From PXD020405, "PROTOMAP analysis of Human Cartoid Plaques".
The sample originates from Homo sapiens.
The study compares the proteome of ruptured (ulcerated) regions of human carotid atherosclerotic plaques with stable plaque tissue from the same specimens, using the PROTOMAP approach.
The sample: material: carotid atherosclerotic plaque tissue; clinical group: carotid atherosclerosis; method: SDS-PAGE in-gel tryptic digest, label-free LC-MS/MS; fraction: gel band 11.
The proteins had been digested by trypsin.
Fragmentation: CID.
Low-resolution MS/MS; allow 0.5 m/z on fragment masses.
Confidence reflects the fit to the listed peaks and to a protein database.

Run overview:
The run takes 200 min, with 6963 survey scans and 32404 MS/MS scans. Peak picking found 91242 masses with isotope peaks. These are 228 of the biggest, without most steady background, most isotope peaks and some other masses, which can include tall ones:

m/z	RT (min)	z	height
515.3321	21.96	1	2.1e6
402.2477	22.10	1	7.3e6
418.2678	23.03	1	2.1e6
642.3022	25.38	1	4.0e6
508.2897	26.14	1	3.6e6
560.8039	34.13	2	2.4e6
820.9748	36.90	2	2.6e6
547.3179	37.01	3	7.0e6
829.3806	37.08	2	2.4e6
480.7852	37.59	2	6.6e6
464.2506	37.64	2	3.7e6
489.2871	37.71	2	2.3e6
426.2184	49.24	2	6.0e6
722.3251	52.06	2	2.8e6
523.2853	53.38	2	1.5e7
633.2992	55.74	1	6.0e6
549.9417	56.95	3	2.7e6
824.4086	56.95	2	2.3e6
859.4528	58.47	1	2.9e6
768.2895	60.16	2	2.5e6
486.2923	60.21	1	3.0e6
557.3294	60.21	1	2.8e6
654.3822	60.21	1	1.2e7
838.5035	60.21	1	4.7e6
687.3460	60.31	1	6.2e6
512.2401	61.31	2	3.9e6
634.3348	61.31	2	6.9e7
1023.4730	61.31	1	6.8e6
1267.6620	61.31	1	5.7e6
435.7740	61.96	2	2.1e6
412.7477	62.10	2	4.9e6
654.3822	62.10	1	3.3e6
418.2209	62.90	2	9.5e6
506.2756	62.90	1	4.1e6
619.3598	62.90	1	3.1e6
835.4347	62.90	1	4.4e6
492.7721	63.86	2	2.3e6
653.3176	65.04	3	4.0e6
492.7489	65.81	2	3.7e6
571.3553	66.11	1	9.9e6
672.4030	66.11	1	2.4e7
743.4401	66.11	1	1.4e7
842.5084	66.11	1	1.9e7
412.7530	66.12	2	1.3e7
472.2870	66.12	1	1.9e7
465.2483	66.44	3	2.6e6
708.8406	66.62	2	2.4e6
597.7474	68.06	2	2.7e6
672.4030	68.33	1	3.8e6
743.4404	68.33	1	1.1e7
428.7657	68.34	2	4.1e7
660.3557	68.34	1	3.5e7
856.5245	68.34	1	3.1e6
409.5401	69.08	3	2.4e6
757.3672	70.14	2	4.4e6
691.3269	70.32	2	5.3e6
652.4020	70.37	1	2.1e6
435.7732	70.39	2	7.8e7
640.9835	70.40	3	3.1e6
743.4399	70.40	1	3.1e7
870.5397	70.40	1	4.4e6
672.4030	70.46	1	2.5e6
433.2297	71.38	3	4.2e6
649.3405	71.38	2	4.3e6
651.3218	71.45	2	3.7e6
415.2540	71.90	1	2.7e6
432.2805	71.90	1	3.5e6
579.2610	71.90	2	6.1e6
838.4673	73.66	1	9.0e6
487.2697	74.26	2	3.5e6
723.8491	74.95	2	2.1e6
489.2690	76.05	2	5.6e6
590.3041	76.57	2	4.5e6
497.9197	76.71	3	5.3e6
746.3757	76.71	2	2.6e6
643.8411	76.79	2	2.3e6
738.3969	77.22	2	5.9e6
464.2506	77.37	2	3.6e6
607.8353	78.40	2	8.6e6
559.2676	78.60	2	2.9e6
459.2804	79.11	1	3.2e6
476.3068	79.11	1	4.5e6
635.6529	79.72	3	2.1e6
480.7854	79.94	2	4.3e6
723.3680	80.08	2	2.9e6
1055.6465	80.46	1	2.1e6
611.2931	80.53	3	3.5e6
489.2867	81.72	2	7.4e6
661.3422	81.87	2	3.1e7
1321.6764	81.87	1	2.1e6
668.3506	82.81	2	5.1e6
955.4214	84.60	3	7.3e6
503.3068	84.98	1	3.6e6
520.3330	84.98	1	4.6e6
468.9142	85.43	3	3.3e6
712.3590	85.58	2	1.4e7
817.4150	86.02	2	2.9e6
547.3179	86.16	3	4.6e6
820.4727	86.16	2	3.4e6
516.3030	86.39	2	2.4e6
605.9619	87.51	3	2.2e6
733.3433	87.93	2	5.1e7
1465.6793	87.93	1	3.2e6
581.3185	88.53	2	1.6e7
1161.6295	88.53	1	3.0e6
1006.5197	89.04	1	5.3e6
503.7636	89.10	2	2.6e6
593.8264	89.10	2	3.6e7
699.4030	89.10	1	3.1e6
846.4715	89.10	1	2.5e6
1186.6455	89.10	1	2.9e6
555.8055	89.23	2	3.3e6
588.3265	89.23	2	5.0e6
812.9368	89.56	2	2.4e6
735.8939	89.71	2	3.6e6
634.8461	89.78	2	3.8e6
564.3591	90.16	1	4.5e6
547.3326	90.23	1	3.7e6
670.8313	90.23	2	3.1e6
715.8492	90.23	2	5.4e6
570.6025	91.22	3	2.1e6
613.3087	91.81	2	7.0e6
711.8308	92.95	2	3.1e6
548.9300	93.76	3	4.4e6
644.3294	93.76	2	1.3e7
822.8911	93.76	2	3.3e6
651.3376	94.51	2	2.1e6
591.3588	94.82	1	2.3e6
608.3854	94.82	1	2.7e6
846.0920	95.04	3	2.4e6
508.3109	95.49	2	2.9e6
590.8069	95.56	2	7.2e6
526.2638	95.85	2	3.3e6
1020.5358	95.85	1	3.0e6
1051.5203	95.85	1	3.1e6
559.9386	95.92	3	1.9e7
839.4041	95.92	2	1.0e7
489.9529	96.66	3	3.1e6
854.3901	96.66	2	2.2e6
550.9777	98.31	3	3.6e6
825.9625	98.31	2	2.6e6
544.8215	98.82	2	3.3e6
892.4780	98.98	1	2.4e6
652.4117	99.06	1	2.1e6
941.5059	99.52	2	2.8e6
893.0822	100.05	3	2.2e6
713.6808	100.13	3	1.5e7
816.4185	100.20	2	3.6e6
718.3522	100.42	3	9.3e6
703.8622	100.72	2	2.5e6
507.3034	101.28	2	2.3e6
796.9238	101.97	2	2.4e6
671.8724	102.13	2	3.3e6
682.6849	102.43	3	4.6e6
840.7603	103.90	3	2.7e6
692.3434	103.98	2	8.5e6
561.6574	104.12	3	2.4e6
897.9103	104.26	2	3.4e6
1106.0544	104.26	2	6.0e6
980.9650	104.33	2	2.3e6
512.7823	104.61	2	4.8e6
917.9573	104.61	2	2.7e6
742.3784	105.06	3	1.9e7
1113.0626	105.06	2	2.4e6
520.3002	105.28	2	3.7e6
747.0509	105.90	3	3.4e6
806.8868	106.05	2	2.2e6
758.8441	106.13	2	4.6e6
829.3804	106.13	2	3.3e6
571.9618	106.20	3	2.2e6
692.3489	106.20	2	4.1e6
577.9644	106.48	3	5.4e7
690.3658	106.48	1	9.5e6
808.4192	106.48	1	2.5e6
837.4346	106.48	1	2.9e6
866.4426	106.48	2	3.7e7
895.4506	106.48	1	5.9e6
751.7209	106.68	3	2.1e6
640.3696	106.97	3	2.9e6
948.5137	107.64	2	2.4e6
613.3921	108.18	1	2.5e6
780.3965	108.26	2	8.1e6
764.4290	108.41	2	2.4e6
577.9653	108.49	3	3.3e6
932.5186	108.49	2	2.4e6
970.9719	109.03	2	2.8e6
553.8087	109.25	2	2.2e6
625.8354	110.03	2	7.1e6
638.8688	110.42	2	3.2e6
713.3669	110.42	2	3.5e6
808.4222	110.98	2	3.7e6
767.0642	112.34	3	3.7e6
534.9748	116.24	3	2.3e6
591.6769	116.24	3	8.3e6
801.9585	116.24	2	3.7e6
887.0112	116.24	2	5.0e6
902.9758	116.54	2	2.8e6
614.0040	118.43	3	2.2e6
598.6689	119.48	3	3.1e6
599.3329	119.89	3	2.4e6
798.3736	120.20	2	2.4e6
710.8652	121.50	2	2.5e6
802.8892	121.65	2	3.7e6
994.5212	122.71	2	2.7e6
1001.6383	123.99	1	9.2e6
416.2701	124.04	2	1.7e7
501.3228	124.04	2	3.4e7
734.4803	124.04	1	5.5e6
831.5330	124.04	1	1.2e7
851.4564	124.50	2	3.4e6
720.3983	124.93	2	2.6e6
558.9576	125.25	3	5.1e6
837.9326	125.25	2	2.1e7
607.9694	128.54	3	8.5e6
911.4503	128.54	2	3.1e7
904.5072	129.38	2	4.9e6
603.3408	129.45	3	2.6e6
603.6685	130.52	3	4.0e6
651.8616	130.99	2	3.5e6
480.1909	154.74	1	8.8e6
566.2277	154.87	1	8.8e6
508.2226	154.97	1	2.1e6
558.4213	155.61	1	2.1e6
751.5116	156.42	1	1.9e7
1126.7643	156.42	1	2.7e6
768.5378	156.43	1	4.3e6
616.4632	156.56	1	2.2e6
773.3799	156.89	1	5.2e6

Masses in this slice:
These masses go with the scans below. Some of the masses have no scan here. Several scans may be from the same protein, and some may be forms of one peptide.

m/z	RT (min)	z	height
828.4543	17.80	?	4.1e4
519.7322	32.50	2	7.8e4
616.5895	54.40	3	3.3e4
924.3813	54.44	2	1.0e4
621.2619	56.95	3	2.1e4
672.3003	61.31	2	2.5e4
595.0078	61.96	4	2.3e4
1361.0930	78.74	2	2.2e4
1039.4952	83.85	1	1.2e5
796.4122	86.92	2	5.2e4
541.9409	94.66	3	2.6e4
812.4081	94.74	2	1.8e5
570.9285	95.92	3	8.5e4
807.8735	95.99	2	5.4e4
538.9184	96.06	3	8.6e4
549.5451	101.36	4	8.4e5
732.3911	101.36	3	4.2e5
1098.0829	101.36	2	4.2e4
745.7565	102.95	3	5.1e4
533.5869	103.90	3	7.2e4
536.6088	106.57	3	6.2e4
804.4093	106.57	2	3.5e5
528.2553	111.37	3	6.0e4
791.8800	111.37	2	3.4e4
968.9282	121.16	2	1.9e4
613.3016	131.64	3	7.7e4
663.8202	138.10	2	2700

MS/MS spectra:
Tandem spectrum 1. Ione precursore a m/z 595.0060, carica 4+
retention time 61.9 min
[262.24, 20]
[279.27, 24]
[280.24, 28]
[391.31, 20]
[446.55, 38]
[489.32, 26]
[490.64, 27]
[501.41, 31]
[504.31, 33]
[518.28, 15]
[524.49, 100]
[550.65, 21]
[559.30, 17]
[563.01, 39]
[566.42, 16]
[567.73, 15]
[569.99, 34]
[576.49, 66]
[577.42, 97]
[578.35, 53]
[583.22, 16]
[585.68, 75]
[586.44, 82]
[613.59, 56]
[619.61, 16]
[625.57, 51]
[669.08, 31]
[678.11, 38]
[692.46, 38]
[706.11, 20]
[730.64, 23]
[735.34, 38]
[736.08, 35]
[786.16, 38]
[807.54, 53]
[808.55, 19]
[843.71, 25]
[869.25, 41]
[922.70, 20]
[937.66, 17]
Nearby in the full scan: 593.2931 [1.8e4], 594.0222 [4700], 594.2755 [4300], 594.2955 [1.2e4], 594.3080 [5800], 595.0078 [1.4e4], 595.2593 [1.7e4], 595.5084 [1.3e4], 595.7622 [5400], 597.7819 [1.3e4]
What each peak is:
  262.24 y2
  391.31 y3
  490.64 y12+++
  501.41 y8++
  504.31 y4
  524.49 y13+++
  559.30 b5-H2O
  563.01 y14+++
  567.73 b10-H2O++
  569.99 y9++
  577.42 b5
  613.59 y10++
  625.57 b16+++
  678.11 y11++
  692.46 b6
  706.11 b18+++ or y18-H2O+++
  735.34 y12++ or b19+++
  786.16 y13++
  807.54 b7
  808.55 b7 M+1
  843.71 y14++
  869.25 b15++
  937.66 b16++
Best match: RSIGYDDTDESHC(cam)AEHIESR
Chance of being right: 99%

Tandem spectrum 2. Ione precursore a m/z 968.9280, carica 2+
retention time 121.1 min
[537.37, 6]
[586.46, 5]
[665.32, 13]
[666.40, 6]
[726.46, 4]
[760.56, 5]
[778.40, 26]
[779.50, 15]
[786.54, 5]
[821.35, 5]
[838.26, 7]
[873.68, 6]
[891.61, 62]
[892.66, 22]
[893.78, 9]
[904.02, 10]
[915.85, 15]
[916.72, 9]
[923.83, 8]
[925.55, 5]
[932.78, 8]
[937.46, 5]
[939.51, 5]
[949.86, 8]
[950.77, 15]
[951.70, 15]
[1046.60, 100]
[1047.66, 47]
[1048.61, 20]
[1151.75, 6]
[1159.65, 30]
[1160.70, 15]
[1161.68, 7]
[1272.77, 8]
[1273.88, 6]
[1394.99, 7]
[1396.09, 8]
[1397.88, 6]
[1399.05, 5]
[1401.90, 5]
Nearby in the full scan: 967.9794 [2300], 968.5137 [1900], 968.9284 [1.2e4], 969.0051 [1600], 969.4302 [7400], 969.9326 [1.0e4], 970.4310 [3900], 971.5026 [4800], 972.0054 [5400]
What each peak is:
  537.37 y5-H2O
  665.32 b5
  666.40 b5 M+1
  760.56 b6-H2O
  778.40 b6
  779.50 b6 M+1
  786.54 y8
  838.26 y15++
  873.68 b7-H2O
  891.61 b7
  892.66 b7 M+1
  1046.60 y10
  1047.66 y10 M+1
  1151.75 b9
  1159.65 y11
  1160.70 y11 M+1
  1272.77 y12
  1273.88 y12 M+1
  1401.90 y13
Best match: DFC(cam)LEILPYSGSM(ox)M(ox)GGK
Chance of being right: 90%

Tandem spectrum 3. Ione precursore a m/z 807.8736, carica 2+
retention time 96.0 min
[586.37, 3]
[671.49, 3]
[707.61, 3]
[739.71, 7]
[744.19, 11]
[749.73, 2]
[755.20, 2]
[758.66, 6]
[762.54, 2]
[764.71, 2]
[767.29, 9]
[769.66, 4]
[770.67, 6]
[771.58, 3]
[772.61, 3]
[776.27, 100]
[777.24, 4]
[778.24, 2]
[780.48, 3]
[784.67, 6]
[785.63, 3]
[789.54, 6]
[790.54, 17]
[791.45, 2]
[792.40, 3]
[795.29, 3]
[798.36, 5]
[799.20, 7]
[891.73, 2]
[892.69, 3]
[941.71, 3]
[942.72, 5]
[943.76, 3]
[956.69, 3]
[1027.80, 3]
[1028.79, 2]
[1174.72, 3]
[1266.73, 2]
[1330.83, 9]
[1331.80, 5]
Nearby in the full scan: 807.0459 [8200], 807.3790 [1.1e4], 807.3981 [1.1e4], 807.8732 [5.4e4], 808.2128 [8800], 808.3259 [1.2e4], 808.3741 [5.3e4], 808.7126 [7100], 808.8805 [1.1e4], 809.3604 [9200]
What each peak is:
  671.49 y5
  739.71 y13++
  784.67 y6
  785.63 y6 M+1
  799.20 parent-H2O++
  956.69 y8
  1027.80 y9
  1028.79 y9 M+1
  1174.72 y10
  1330.83 y12
  1331.80 y12 M+1
Best match: HM(ox)GVM(ox)AGDIYSVFR
Chance of being right: 90%

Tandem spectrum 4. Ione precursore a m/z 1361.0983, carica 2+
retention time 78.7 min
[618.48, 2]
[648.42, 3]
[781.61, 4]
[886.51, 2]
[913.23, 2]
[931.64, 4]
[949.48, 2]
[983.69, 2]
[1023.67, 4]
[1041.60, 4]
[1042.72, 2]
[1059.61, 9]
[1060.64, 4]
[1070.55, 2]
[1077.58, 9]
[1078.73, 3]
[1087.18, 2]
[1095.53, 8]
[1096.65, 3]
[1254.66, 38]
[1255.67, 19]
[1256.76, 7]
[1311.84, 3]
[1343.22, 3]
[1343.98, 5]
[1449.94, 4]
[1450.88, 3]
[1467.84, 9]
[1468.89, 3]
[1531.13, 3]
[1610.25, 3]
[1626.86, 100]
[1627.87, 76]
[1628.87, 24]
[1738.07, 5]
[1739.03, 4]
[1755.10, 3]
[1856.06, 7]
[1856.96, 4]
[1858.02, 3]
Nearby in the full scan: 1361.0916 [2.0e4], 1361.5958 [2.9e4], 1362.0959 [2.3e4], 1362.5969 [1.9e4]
What each peak is:
  618.48 y5
  781.61 y6
  949.48 b10-H2O
  983.69 y8
  1070.55 y9
  1077.58 b11-H2O
  1087.18 y19++
  1095.53 b11
  1096.65 b11 M+1
  1254.66 y11
  1255.67 y11 M+1
  1449.94 b14-H2O
  1467.84 b14
  1468.89 b14 M+1
  1626.86 y14
  1627.87 y14 M+1
  1738.07 y15-NH3
  1755.10 y15
  1856.06 y16
  1856.96 y16 M+1
Best match: SSSSVTTSETQPC(pam)TPSSSDYSDLQR
Chance of being right: 40%

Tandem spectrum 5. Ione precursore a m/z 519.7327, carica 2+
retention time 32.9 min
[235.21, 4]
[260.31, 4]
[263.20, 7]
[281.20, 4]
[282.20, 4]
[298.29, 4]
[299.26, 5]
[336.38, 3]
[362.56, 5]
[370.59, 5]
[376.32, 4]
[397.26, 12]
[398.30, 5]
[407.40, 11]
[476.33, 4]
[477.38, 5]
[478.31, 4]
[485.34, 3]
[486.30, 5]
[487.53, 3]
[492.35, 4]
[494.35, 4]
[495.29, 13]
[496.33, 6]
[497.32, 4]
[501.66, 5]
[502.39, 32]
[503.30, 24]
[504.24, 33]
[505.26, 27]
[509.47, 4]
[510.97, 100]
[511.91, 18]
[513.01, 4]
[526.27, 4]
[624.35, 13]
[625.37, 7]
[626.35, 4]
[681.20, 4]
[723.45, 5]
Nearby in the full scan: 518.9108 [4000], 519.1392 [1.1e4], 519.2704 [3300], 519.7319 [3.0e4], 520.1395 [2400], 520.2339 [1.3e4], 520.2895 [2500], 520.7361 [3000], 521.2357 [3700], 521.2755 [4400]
What each peak is: none made
Best match: unknown

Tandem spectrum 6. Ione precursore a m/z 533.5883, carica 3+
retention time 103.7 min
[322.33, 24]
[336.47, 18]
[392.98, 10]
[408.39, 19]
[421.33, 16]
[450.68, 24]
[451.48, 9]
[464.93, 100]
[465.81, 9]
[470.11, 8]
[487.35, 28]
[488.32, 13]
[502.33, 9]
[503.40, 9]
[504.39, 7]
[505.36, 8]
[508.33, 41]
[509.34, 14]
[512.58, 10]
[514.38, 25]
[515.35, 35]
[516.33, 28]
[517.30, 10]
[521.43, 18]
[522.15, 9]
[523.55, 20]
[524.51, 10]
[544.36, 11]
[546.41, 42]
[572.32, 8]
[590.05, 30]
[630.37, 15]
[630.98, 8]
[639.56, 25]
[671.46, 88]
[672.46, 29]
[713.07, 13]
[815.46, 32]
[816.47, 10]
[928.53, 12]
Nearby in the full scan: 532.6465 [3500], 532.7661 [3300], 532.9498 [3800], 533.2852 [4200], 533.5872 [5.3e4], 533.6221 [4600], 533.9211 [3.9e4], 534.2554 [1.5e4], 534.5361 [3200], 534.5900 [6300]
What each peak is:
  322.33 y2
  336.47 y5++
  392.98 y6++
  408.39 b8++
  421.33 y3
  450.68 y7++
  464.93 b9++
  470.11 y8-H2O++
  505.36 y9-H2O++
  508.33 y4
  509.34 y4 M+1
  514.38 y9++
  544.36 a5
  546.41 b10++
  572.32 b5
  590.05 b11++
  630.37 b12-H2O++
  639.56 b12++
  671.46 y5
  672.46 y5 M+1
  713.07 b13++
  815.46 b8
  816.47 b8 M+1
  928.53 b9
Best match: HM(ox)GVMAGDIYSVFR
Chance of being right: 50%
Alternative assignments: HMGVM(ox)AGDIYSVFR - 50%
The peaks do not settle the modification site.

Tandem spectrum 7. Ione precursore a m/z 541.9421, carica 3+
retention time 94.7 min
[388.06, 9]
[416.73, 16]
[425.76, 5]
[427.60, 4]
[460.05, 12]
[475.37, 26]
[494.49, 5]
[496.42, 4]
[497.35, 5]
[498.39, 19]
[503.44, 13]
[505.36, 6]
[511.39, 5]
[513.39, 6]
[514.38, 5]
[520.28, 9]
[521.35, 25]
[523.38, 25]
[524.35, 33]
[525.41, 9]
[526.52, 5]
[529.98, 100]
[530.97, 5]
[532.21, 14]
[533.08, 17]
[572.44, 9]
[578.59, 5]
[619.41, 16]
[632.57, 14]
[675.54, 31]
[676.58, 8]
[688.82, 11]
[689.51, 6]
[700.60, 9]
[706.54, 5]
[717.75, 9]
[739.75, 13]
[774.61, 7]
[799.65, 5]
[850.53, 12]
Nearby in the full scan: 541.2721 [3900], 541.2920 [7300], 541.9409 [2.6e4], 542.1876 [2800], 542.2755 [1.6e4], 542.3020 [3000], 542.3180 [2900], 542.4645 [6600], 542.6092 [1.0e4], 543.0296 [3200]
What each peak is:
  388.06 y7++
  425.76 b8++
  460.05 y9++
  475.37 b9++
  494.49 y10-H2O++
  503.44 y10++
  520.28 b4
  619.41 b5
  632.57 b12++
  675.54 y6
  676.58 y6 M+1
  688.82 b13++
  706.54 b6
  739.75 b14++
  774.61 y7
  850.53 b8
Best match: M(ox)MQLVSSGVENALTK
Chance of being right: 55%
Alternative assignments: MM(ox)QLVSSGVENALTK - 35%
The peaks do not settle the modification site.

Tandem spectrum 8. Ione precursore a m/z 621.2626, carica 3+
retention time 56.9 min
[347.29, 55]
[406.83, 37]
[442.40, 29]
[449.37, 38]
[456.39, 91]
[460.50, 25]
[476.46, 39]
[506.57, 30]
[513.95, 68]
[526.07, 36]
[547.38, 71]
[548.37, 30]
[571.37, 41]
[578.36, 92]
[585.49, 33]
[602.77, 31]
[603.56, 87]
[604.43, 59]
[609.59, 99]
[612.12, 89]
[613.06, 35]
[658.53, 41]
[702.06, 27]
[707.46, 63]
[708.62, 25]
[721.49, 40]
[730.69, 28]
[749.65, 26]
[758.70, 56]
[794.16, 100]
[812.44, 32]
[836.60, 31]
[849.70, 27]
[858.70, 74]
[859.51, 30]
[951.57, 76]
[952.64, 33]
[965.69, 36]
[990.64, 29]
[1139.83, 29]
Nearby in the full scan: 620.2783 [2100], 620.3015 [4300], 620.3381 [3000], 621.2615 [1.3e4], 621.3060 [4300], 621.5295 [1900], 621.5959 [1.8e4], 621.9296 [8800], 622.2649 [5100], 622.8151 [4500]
What each peak is: none made
Best match: unassigned

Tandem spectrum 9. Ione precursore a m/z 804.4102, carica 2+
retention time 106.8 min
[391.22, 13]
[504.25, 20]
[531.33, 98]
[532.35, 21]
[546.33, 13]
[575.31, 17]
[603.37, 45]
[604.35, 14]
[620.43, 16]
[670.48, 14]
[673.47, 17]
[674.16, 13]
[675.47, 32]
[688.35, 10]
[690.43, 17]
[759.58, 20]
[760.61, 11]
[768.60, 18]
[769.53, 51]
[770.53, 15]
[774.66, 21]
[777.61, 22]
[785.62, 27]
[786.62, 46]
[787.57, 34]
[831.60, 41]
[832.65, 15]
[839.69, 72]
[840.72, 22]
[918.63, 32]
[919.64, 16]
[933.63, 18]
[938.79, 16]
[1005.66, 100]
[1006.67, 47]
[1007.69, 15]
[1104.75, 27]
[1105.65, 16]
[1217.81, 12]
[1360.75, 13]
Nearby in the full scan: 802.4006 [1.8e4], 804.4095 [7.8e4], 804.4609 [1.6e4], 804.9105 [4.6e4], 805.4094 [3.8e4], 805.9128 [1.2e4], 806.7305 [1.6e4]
What each peak is:
  391.22 b3
  504.25 b4
  546.33 y5
  603.37 b5
  604.35 b5 M+1
  673.47 b6-NH3
  675.47 y6
  690.43 b6
  759.58 b7-H2O
  760.61 b7-H2O M+1
  774.66 y7
  777.61 b7
  831.60 y8
  832.65 y8 M+1
  918.63 y9
  919.64 y9 M+1
  933.63 b9
  1005.66 y10
  1006.67 y10 M+1
  1104.75 y11
  1105.65 y11 M+1
  1217.81 y12
  1360.75 b13
Best match: MMQLVSSGVENALTK
Chance of being right: 99%

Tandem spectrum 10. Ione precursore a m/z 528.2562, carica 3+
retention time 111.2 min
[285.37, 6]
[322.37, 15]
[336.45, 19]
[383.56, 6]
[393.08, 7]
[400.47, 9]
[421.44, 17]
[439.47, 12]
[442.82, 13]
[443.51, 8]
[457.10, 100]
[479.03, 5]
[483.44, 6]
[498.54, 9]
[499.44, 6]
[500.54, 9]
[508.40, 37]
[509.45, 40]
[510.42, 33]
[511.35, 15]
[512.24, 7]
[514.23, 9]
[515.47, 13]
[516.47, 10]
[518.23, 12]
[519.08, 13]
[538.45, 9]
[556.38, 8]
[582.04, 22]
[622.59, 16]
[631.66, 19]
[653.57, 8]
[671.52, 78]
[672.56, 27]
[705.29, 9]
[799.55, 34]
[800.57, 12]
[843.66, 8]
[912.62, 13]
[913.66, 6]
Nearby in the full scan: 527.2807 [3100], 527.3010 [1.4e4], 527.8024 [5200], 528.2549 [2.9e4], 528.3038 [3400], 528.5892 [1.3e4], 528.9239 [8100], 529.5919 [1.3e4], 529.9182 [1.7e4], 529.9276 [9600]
What each peak is:
  322.37 y2
  336.45 y5++
  393.08 y6++
  400.47 b8++
  421.44 y3
  457.10 b9++
  479.03 y8++
  508.40 y4
  538.45 b10++ or b5-H2O
  556.38 b5
  582.04 b11++
  622.59 b12-H2O++
  631.66 b12++
  653.57 y5-H2O
  671.52 y5
  672.56 y5 M+1
  705.29 b13++
  799.55 b8
  800.57 b8 M+1
  912.62 b9
  913.66 b9 M+1
Best match: HMGVMAGDIYSVFR
Chance of being right: 99%

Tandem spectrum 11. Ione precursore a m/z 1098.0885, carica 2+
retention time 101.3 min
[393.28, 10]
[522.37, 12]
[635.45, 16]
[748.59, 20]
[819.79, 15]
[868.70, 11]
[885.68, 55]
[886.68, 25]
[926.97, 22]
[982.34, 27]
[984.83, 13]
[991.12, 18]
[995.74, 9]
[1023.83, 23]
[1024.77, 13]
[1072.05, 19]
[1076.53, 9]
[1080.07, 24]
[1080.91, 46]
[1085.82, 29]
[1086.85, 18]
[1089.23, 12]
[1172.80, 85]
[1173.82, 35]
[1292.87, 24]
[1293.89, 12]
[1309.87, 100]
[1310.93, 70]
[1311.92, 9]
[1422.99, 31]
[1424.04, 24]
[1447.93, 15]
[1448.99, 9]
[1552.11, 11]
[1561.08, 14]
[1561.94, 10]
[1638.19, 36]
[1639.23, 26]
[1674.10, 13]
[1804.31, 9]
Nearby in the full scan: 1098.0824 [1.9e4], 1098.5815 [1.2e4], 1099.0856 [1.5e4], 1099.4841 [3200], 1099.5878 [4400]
What each peak is:
  393.28 y3
  522.37 y4
  635.45 y5
  748.59 y6
  819.79 y14++
  868.70 y7-NH3 or b8-H2O
  885.68 y7
  886.68 b8
  926.97 y16++
  984.83 y8
  995.74 a9
  1023.83 b9
  1024.77 b9 M+1
  1085.82 y9
  1086.85 y9 M+1
  1089.23 parent-H2O++
  1172.80 y10
  1173.82 y10 M+1
  1292.87 b12-H2O or y11-NH3
  1309.87 y11
  1422.99 y12
  1424.04 y12 M+1
  1447.93 b13
  1448.99 b13 M+1
  1561.08 b14
  1561.94 b14 M+1
  1638.19 y14
  1639.23 y14 M+1
  1674.10 b15
Best match: SQQTISQLHSTVHLIEFAR
Chance of being right: 99%

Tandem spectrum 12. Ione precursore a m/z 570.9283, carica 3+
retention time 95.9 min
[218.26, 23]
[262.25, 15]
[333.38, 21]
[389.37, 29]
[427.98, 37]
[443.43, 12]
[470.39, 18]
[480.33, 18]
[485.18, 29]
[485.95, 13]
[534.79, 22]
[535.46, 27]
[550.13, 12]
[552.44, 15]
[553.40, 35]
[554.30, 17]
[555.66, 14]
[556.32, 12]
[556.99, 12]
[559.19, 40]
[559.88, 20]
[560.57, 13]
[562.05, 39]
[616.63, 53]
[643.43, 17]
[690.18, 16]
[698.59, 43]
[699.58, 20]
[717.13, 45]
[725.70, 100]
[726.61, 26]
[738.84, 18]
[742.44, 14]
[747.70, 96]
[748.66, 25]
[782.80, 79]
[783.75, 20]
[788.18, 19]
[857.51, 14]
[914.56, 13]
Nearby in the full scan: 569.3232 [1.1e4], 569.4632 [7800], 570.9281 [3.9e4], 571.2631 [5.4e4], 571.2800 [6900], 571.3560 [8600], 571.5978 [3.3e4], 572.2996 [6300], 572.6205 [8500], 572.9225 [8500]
What each peak is:
  470.39 y7-H2O++
  480.33 y3
  485.18 b8++
  534.79 b9++
  616.63 b10++
  643.43 y4
  742.44 y5
  782.80 b12++ or y12++
Best match: M(ox)DSRTFTNVYWM(ox)K
Chance of being right: 95%

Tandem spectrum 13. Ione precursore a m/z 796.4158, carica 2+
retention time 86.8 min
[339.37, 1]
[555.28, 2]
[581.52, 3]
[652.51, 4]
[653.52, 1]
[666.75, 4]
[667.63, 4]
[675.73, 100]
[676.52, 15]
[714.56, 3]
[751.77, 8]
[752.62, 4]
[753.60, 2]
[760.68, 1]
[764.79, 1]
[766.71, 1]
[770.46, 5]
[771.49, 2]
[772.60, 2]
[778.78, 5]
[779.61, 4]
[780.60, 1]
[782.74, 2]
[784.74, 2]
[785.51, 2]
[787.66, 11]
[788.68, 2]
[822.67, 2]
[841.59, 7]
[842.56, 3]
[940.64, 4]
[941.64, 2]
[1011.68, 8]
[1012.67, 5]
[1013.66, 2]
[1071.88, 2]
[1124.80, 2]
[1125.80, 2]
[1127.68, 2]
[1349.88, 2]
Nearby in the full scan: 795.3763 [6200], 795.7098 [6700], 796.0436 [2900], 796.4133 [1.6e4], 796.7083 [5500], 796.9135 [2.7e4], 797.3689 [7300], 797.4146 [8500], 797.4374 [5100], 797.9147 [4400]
What each peak is:
  581.52 b5
  652.51 b6
  653.52 b6 M+1
  675.73 y12++
  751.77 b7
  752.62 b7 M+1
  770.46 y6
  771.49 y6 M+1
  787.66 parent-H2O++
  822.67 b8
  841.59 y7
  842.56 y7 M+1
  940.64 y8
  941.64 y8 M+1
  1011.68 y9
  1012.67 y9 M+1
  1124.80 y10
  1125.80 y10 M+1
Best match: LEPQIAVANTYAC(pam)K
Chance of being right: 70%

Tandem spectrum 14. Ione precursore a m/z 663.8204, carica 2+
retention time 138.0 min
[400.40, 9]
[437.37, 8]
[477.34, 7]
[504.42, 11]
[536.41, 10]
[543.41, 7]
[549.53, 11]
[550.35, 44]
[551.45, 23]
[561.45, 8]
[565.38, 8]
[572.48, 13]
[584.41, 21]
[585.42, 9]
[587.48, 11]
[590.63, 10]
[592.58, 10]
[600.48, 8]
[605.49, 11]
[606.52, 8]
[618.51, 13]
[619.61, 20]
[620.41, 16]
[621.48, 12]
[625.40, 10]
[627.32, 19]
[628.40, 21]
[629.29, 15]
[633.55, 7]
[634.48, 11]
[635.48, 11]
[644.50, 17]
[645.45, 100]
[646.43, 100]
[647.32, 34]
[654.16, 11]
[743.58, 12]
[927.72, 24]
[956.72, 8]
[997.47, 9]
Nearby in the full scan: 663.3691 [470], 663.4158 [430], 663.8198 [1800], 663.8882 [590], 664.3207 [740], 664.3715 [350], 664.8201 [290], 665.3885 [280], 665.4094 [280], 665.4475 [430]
What each peak is:
  400.40 y3
  584.41 y5
  585.42 y5 M+1
  587.48 b6
  644.50 b7
  743.58 b8
  927.72 b10
  956.72 y9
Best match: NNAASEGVLASFF
Chance of being right: 45%

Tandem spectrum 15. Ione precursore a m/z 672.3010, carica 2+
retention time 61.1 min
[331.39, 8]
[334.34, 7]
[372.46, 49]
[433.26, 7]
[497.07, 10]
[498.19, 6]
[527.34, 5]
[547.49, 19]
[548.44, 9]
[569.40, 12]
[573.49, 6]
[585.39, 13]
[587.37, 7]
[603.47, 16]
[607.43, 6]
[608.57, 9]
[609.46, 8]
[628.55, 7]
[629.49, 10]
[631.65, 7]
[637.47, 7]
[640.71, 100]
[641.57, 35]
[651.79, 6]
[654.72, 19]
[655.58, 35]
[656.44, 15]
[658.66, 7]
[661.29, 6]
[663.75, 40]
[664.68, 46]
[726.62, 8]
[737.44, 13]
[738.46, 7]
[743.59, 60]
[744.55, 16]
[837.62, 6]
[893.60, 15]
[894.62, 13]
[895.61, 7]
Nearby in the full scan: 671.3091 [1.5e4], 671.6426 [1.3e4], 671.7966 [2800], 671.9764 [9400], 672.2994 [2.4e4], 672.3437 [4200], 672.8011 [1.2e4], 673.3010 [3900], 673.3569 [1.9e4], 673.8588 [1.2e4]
What each peak is:
  334.34 b3-H2O
  433.26 b4-H2O
  497.07 y8++
  547.49 y9++
  585.39 b10++
  607.43 b6
  663.75 parent-H2O++
  737.44 y5
  893.60 y7
Best match: SYTVGVMM(ox)M(ox)HR
Chance of being right: 50%
Alternative assignments: SYTVGVM(ox)MM(ox)HR - 25%; SYTVGVM(ox)M(ox)MHR - 20%
The peaks do not settle the modification site.

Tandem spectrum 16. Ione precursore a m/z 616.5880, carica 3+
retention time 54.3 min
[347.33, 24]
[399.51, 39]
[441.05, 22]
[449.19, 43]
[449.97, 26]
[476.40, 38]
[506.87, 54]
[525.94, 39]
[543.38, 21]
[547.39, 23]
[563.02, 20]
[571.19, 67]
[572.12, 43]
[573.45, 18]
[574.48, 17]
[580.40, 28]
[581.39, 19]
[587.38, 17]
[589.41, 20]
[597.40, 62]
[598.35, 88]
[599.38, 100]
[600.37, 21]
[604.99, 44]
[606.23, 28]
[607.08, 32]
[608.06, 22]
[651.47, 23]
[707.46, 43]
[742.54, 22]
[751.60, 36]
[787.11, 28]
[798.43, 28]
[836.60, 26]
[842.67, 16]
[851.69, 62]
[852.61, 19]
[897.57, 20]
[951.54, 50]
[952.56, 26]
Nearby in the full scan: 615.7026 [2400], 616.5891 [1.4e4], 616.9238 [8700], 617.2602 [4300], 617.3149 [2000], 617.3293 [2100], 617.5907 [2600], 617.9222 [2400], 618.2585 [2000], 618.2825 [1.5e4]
What each peak is:
  347.33 y3
  449.19 b8++
  476.40 y8++
  506.87 b9++
  525.94 y9++
  547.39 y5
  571.19 b10++
  651.47 b11++
  707.46 y6
  742.54 b13-H2O++
  751.60 b13++
  787.11 b14++
  798.43 b7
  836.60 y7
  842.67 b15-H2O++
  851.69 b15++
  897.57 b8
  951.54 y8
  952.56 y8 M+1
Best match: EHGQC(cam)ADVDEC(cam)SLAEK
Chance of being right: 99%

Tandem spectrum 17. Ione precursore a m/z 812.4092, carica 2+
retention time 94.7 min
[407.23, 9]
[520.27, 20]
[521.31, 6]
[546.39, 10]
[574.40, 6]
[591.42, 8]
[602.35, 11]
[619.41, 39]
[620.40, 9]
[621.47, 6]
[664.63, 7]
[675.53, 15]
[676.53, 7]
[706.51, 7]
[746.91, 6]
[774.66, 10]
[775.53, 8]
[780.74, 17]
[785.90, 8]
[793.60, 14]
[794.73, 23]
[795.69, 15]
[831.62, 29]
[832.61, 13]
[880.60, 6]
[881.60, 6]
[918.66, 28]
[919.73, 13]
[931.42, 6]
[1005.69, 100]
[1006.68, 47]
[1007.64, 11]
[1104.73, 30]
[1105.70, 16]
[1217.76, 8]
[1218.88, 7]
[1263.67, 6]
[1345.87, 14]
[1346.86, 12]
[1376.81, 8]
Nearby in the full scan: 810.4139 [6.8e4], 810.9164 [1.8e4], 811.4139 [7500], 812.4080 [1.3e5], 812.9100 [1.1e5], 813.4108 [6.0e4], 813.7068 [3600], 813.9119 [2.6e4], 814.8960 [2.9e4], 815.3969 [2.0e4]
Against scan 9, this peptide measures about 16.00 Da heavier. The peaks in common include scan 9's y5, y6, y7, y8, y9, y10, y11 and y12. Moved by the same mass: that scan's b3 to 407.23, b4 to 520.27, b5 to 619.41, b6 to 706.51, b7 to 793.60.
What each peak is:
  407.23 b3
  520.27 b4
  521.31 b4 M+1
  546.39 y5
  591.42 a5
  602.35 b5-NH3
  619.41 b5
  620.40 b5 M+1
  664.63 y13-H2O++
  675.53 y6
  676.53 y6 M+1
  706.51 b6
  746.91 y14++
  774.66 y7
  793.60 b7
  831.62 y8
  832.61 y8 M+1
  918.66 y9
  919.73 y9 M+1
  1005.69 y10
  1006.68 y10 M+1
  1104.73 y11
  1105.70 y11 M+1
  1217.76 y12
  1218.88 y12 M+1
  1263.67 b12
  1345.87 y13
  1346.86 y13 M+1
  1376.81 b13
Best match: MM(ox)QLVSSGVENALTK
Chance of being right: 90%
Alternative assignments: M(ox)MQLVSSGVENALTK - 10%
The peaks do not settle the modification site.

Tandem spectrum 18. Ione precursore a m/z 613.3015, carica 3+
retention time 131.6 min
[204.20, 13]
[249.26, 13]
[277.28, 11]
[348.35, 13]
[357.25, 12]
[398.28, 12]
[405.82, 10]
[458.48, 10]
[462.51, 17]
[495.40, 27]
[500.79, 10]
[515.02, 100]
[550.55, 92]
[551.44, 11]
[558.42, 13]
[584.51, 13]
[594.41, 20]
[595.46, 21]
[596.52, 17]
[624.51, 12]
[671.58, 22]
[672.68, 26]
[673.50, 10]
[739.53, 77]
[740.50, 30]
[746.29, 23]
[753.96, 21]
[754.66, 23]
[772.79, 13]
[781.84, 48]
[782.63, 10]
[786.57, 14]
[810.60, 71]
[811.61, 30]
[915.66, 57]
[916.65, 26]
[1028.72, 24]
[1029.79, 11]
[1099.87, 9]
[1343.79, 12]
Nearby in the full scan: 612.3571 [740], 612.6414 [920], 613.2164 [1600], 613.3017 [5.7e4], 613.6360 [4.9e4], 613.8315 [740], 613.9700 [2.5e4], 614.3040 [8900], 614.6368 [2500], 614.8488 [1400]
What each peak is:
  348.35 b7++
  405.82 b8++
  515.02 y10++
  558.42 y5
  584.51 y17+++
  754.66 y15++
  810.60 b8
  811.61 b8 M+1
  1028.72 y10
  1029.79 y10 M+1
Best match: SKDYGSGN(deam)VGSQVKDPAK
Chance of being right: 80%
Alternative assignments: SKDYGSGNVGSQ(deam)VKDPAK - 5%
The peaks do not settle the modification site.

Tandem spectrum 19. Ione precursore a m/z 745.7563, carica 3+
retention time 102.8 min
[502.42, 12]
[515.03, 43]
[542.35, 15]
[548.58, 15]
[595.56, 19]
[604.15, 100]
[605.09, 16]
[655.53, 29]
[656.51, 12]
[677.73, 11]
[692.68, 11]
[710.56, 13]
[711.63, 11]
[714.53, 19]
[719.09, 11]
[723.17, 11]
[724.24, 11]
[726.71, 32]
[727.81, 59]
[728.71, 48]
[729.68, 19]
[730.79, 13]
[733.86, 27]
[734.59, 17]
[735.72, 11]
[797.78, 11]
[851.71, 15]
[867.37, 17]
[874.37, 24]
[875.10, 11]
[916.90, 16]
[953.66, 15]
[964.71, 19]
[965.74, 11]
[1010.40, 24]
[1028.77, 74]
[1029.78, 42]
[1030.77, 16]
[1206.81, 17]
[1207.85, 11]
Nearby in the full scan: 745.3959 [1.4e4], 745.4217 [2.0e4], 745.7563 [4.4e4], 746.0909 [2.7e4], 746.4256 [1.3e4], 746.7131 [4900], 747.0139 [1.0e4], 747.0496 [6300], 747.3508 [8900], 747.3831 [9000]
What each peak is:
  502.42 y5
  515.03 y10++
  604.15 b10++
  692.68 y13++
  710.56 a6
  797.78 y15++
  851.71 b7
  867.37 b15++
  916.90 b16++
  964.71 b8
  965.74 b8 M+1
  1028.77 y10
  1029.78 y10 M+1
  1206.81 b10
  1207.85 b10 M+1
Best match: IEERLPILNQPSTQIVANAK selected as M+1
Chance of being right: 55%
Alternative assignments: IEERLPILN(deam)QPSTQIVANAK - 10%
Deamidation and a 13C precursor both add about 1 Da.

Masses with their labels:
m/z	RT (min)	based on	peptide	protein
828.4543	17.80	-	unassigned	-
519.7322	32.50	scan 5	unassigned	-
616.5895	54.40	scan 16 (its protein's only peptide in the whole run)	EHGQC(cam)ADVDEC(cam)SLAEK	CRELD2 (rests on one peptide)
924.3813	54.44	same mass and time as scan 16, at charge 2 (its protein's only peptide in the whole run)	EHGQC(cam)ADVDEC(cam)SLAEK	CRELD2 (rests on one peptide)
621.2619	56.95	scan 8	unassigned	-
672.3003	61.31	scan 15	SYTVGVMM(ox)M(ox)HR (site uncertain)	SERPINH1
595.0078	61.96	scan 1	RSIGYDDTDESHC(cam)AEHIESR	PLIN2
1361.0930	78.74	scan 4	SSSSVTTSETQPC(pam)TPSSSDYSDLQR (only a guess)	VASP, if the peptide is right
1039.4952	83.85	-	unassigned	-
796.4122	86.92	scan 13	LEPQIAVANTYAC(pam)K (uncertain)	PLIN2, if the peptide is right
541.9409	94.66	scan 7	M(ox)MQLVSSGVENALTK (site uncertain)	PLIN2
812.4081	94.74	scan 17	MM(ox)QLVSSGVENALTK (site uncertain)	PLIN2
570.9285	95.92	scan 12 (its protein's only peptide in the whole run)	M(ox)DSRTFTNVYWM(ox)K	PDF (rests on one peptide)
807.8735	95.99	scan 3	HM(ox)GVM(ox)AGDIYSVFR	PLIN2
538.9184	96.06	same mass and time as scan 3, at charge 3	HM(ox)GVM(ox)AGDIYSVFR	PLIN2
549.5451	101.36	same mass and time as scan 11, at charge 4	SQQTISQLHSTVHLIEFAR	PLIN2
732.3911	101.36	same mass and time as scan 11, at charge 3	SQQTISQLHSTVHLIEFAR	PLIN2
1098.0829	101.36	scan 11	SQQTISQLHSTVHLIEFAR	PLIN2
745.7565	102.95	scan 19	IEERLPILNQPSTQIVANAK selected as M+1 (uncertain)	PLIN2, if the peptide is right
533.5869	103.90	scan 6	HM(ox)GVMAGDIYSVFR (site uncertain)	PLIN2
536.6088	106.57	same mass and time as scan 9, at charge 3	MMQLVSSGVENALTK	PLIN2
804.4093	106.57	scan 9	MMQLVSSGVENALTK	PLIN2
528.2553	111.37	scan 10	HMGVMAGDIYSVFR	PLIN2
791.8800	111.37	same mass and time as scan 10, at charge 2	HMGVMAGDIYSVFR	PLIN2
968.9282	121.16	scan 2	DFC(cam)LEILPYSGSM(ox)M(ox)GGK	SUSD2
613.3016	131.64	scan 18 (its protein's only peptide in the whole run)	SKDYGSGN(deam)VGSQVKDPAK (site uncertain)	KRT25 (or a close relative), a contaminant (rests on one peptide)
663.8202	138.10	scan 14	NNAASEGVLASFF (only a guess)	DYNC1LI2, if the peptide is right

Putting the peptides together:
- Scans 1, 3, 6, 7, 9, 10, 11 and 17: 4 peptides of Perilipin-2 (PLIN2, Q99541). These scans cover residues 168-182, 246-264, 290-309 and 345-358 of its 437 residues. Scans 13 and 19 may belong here too.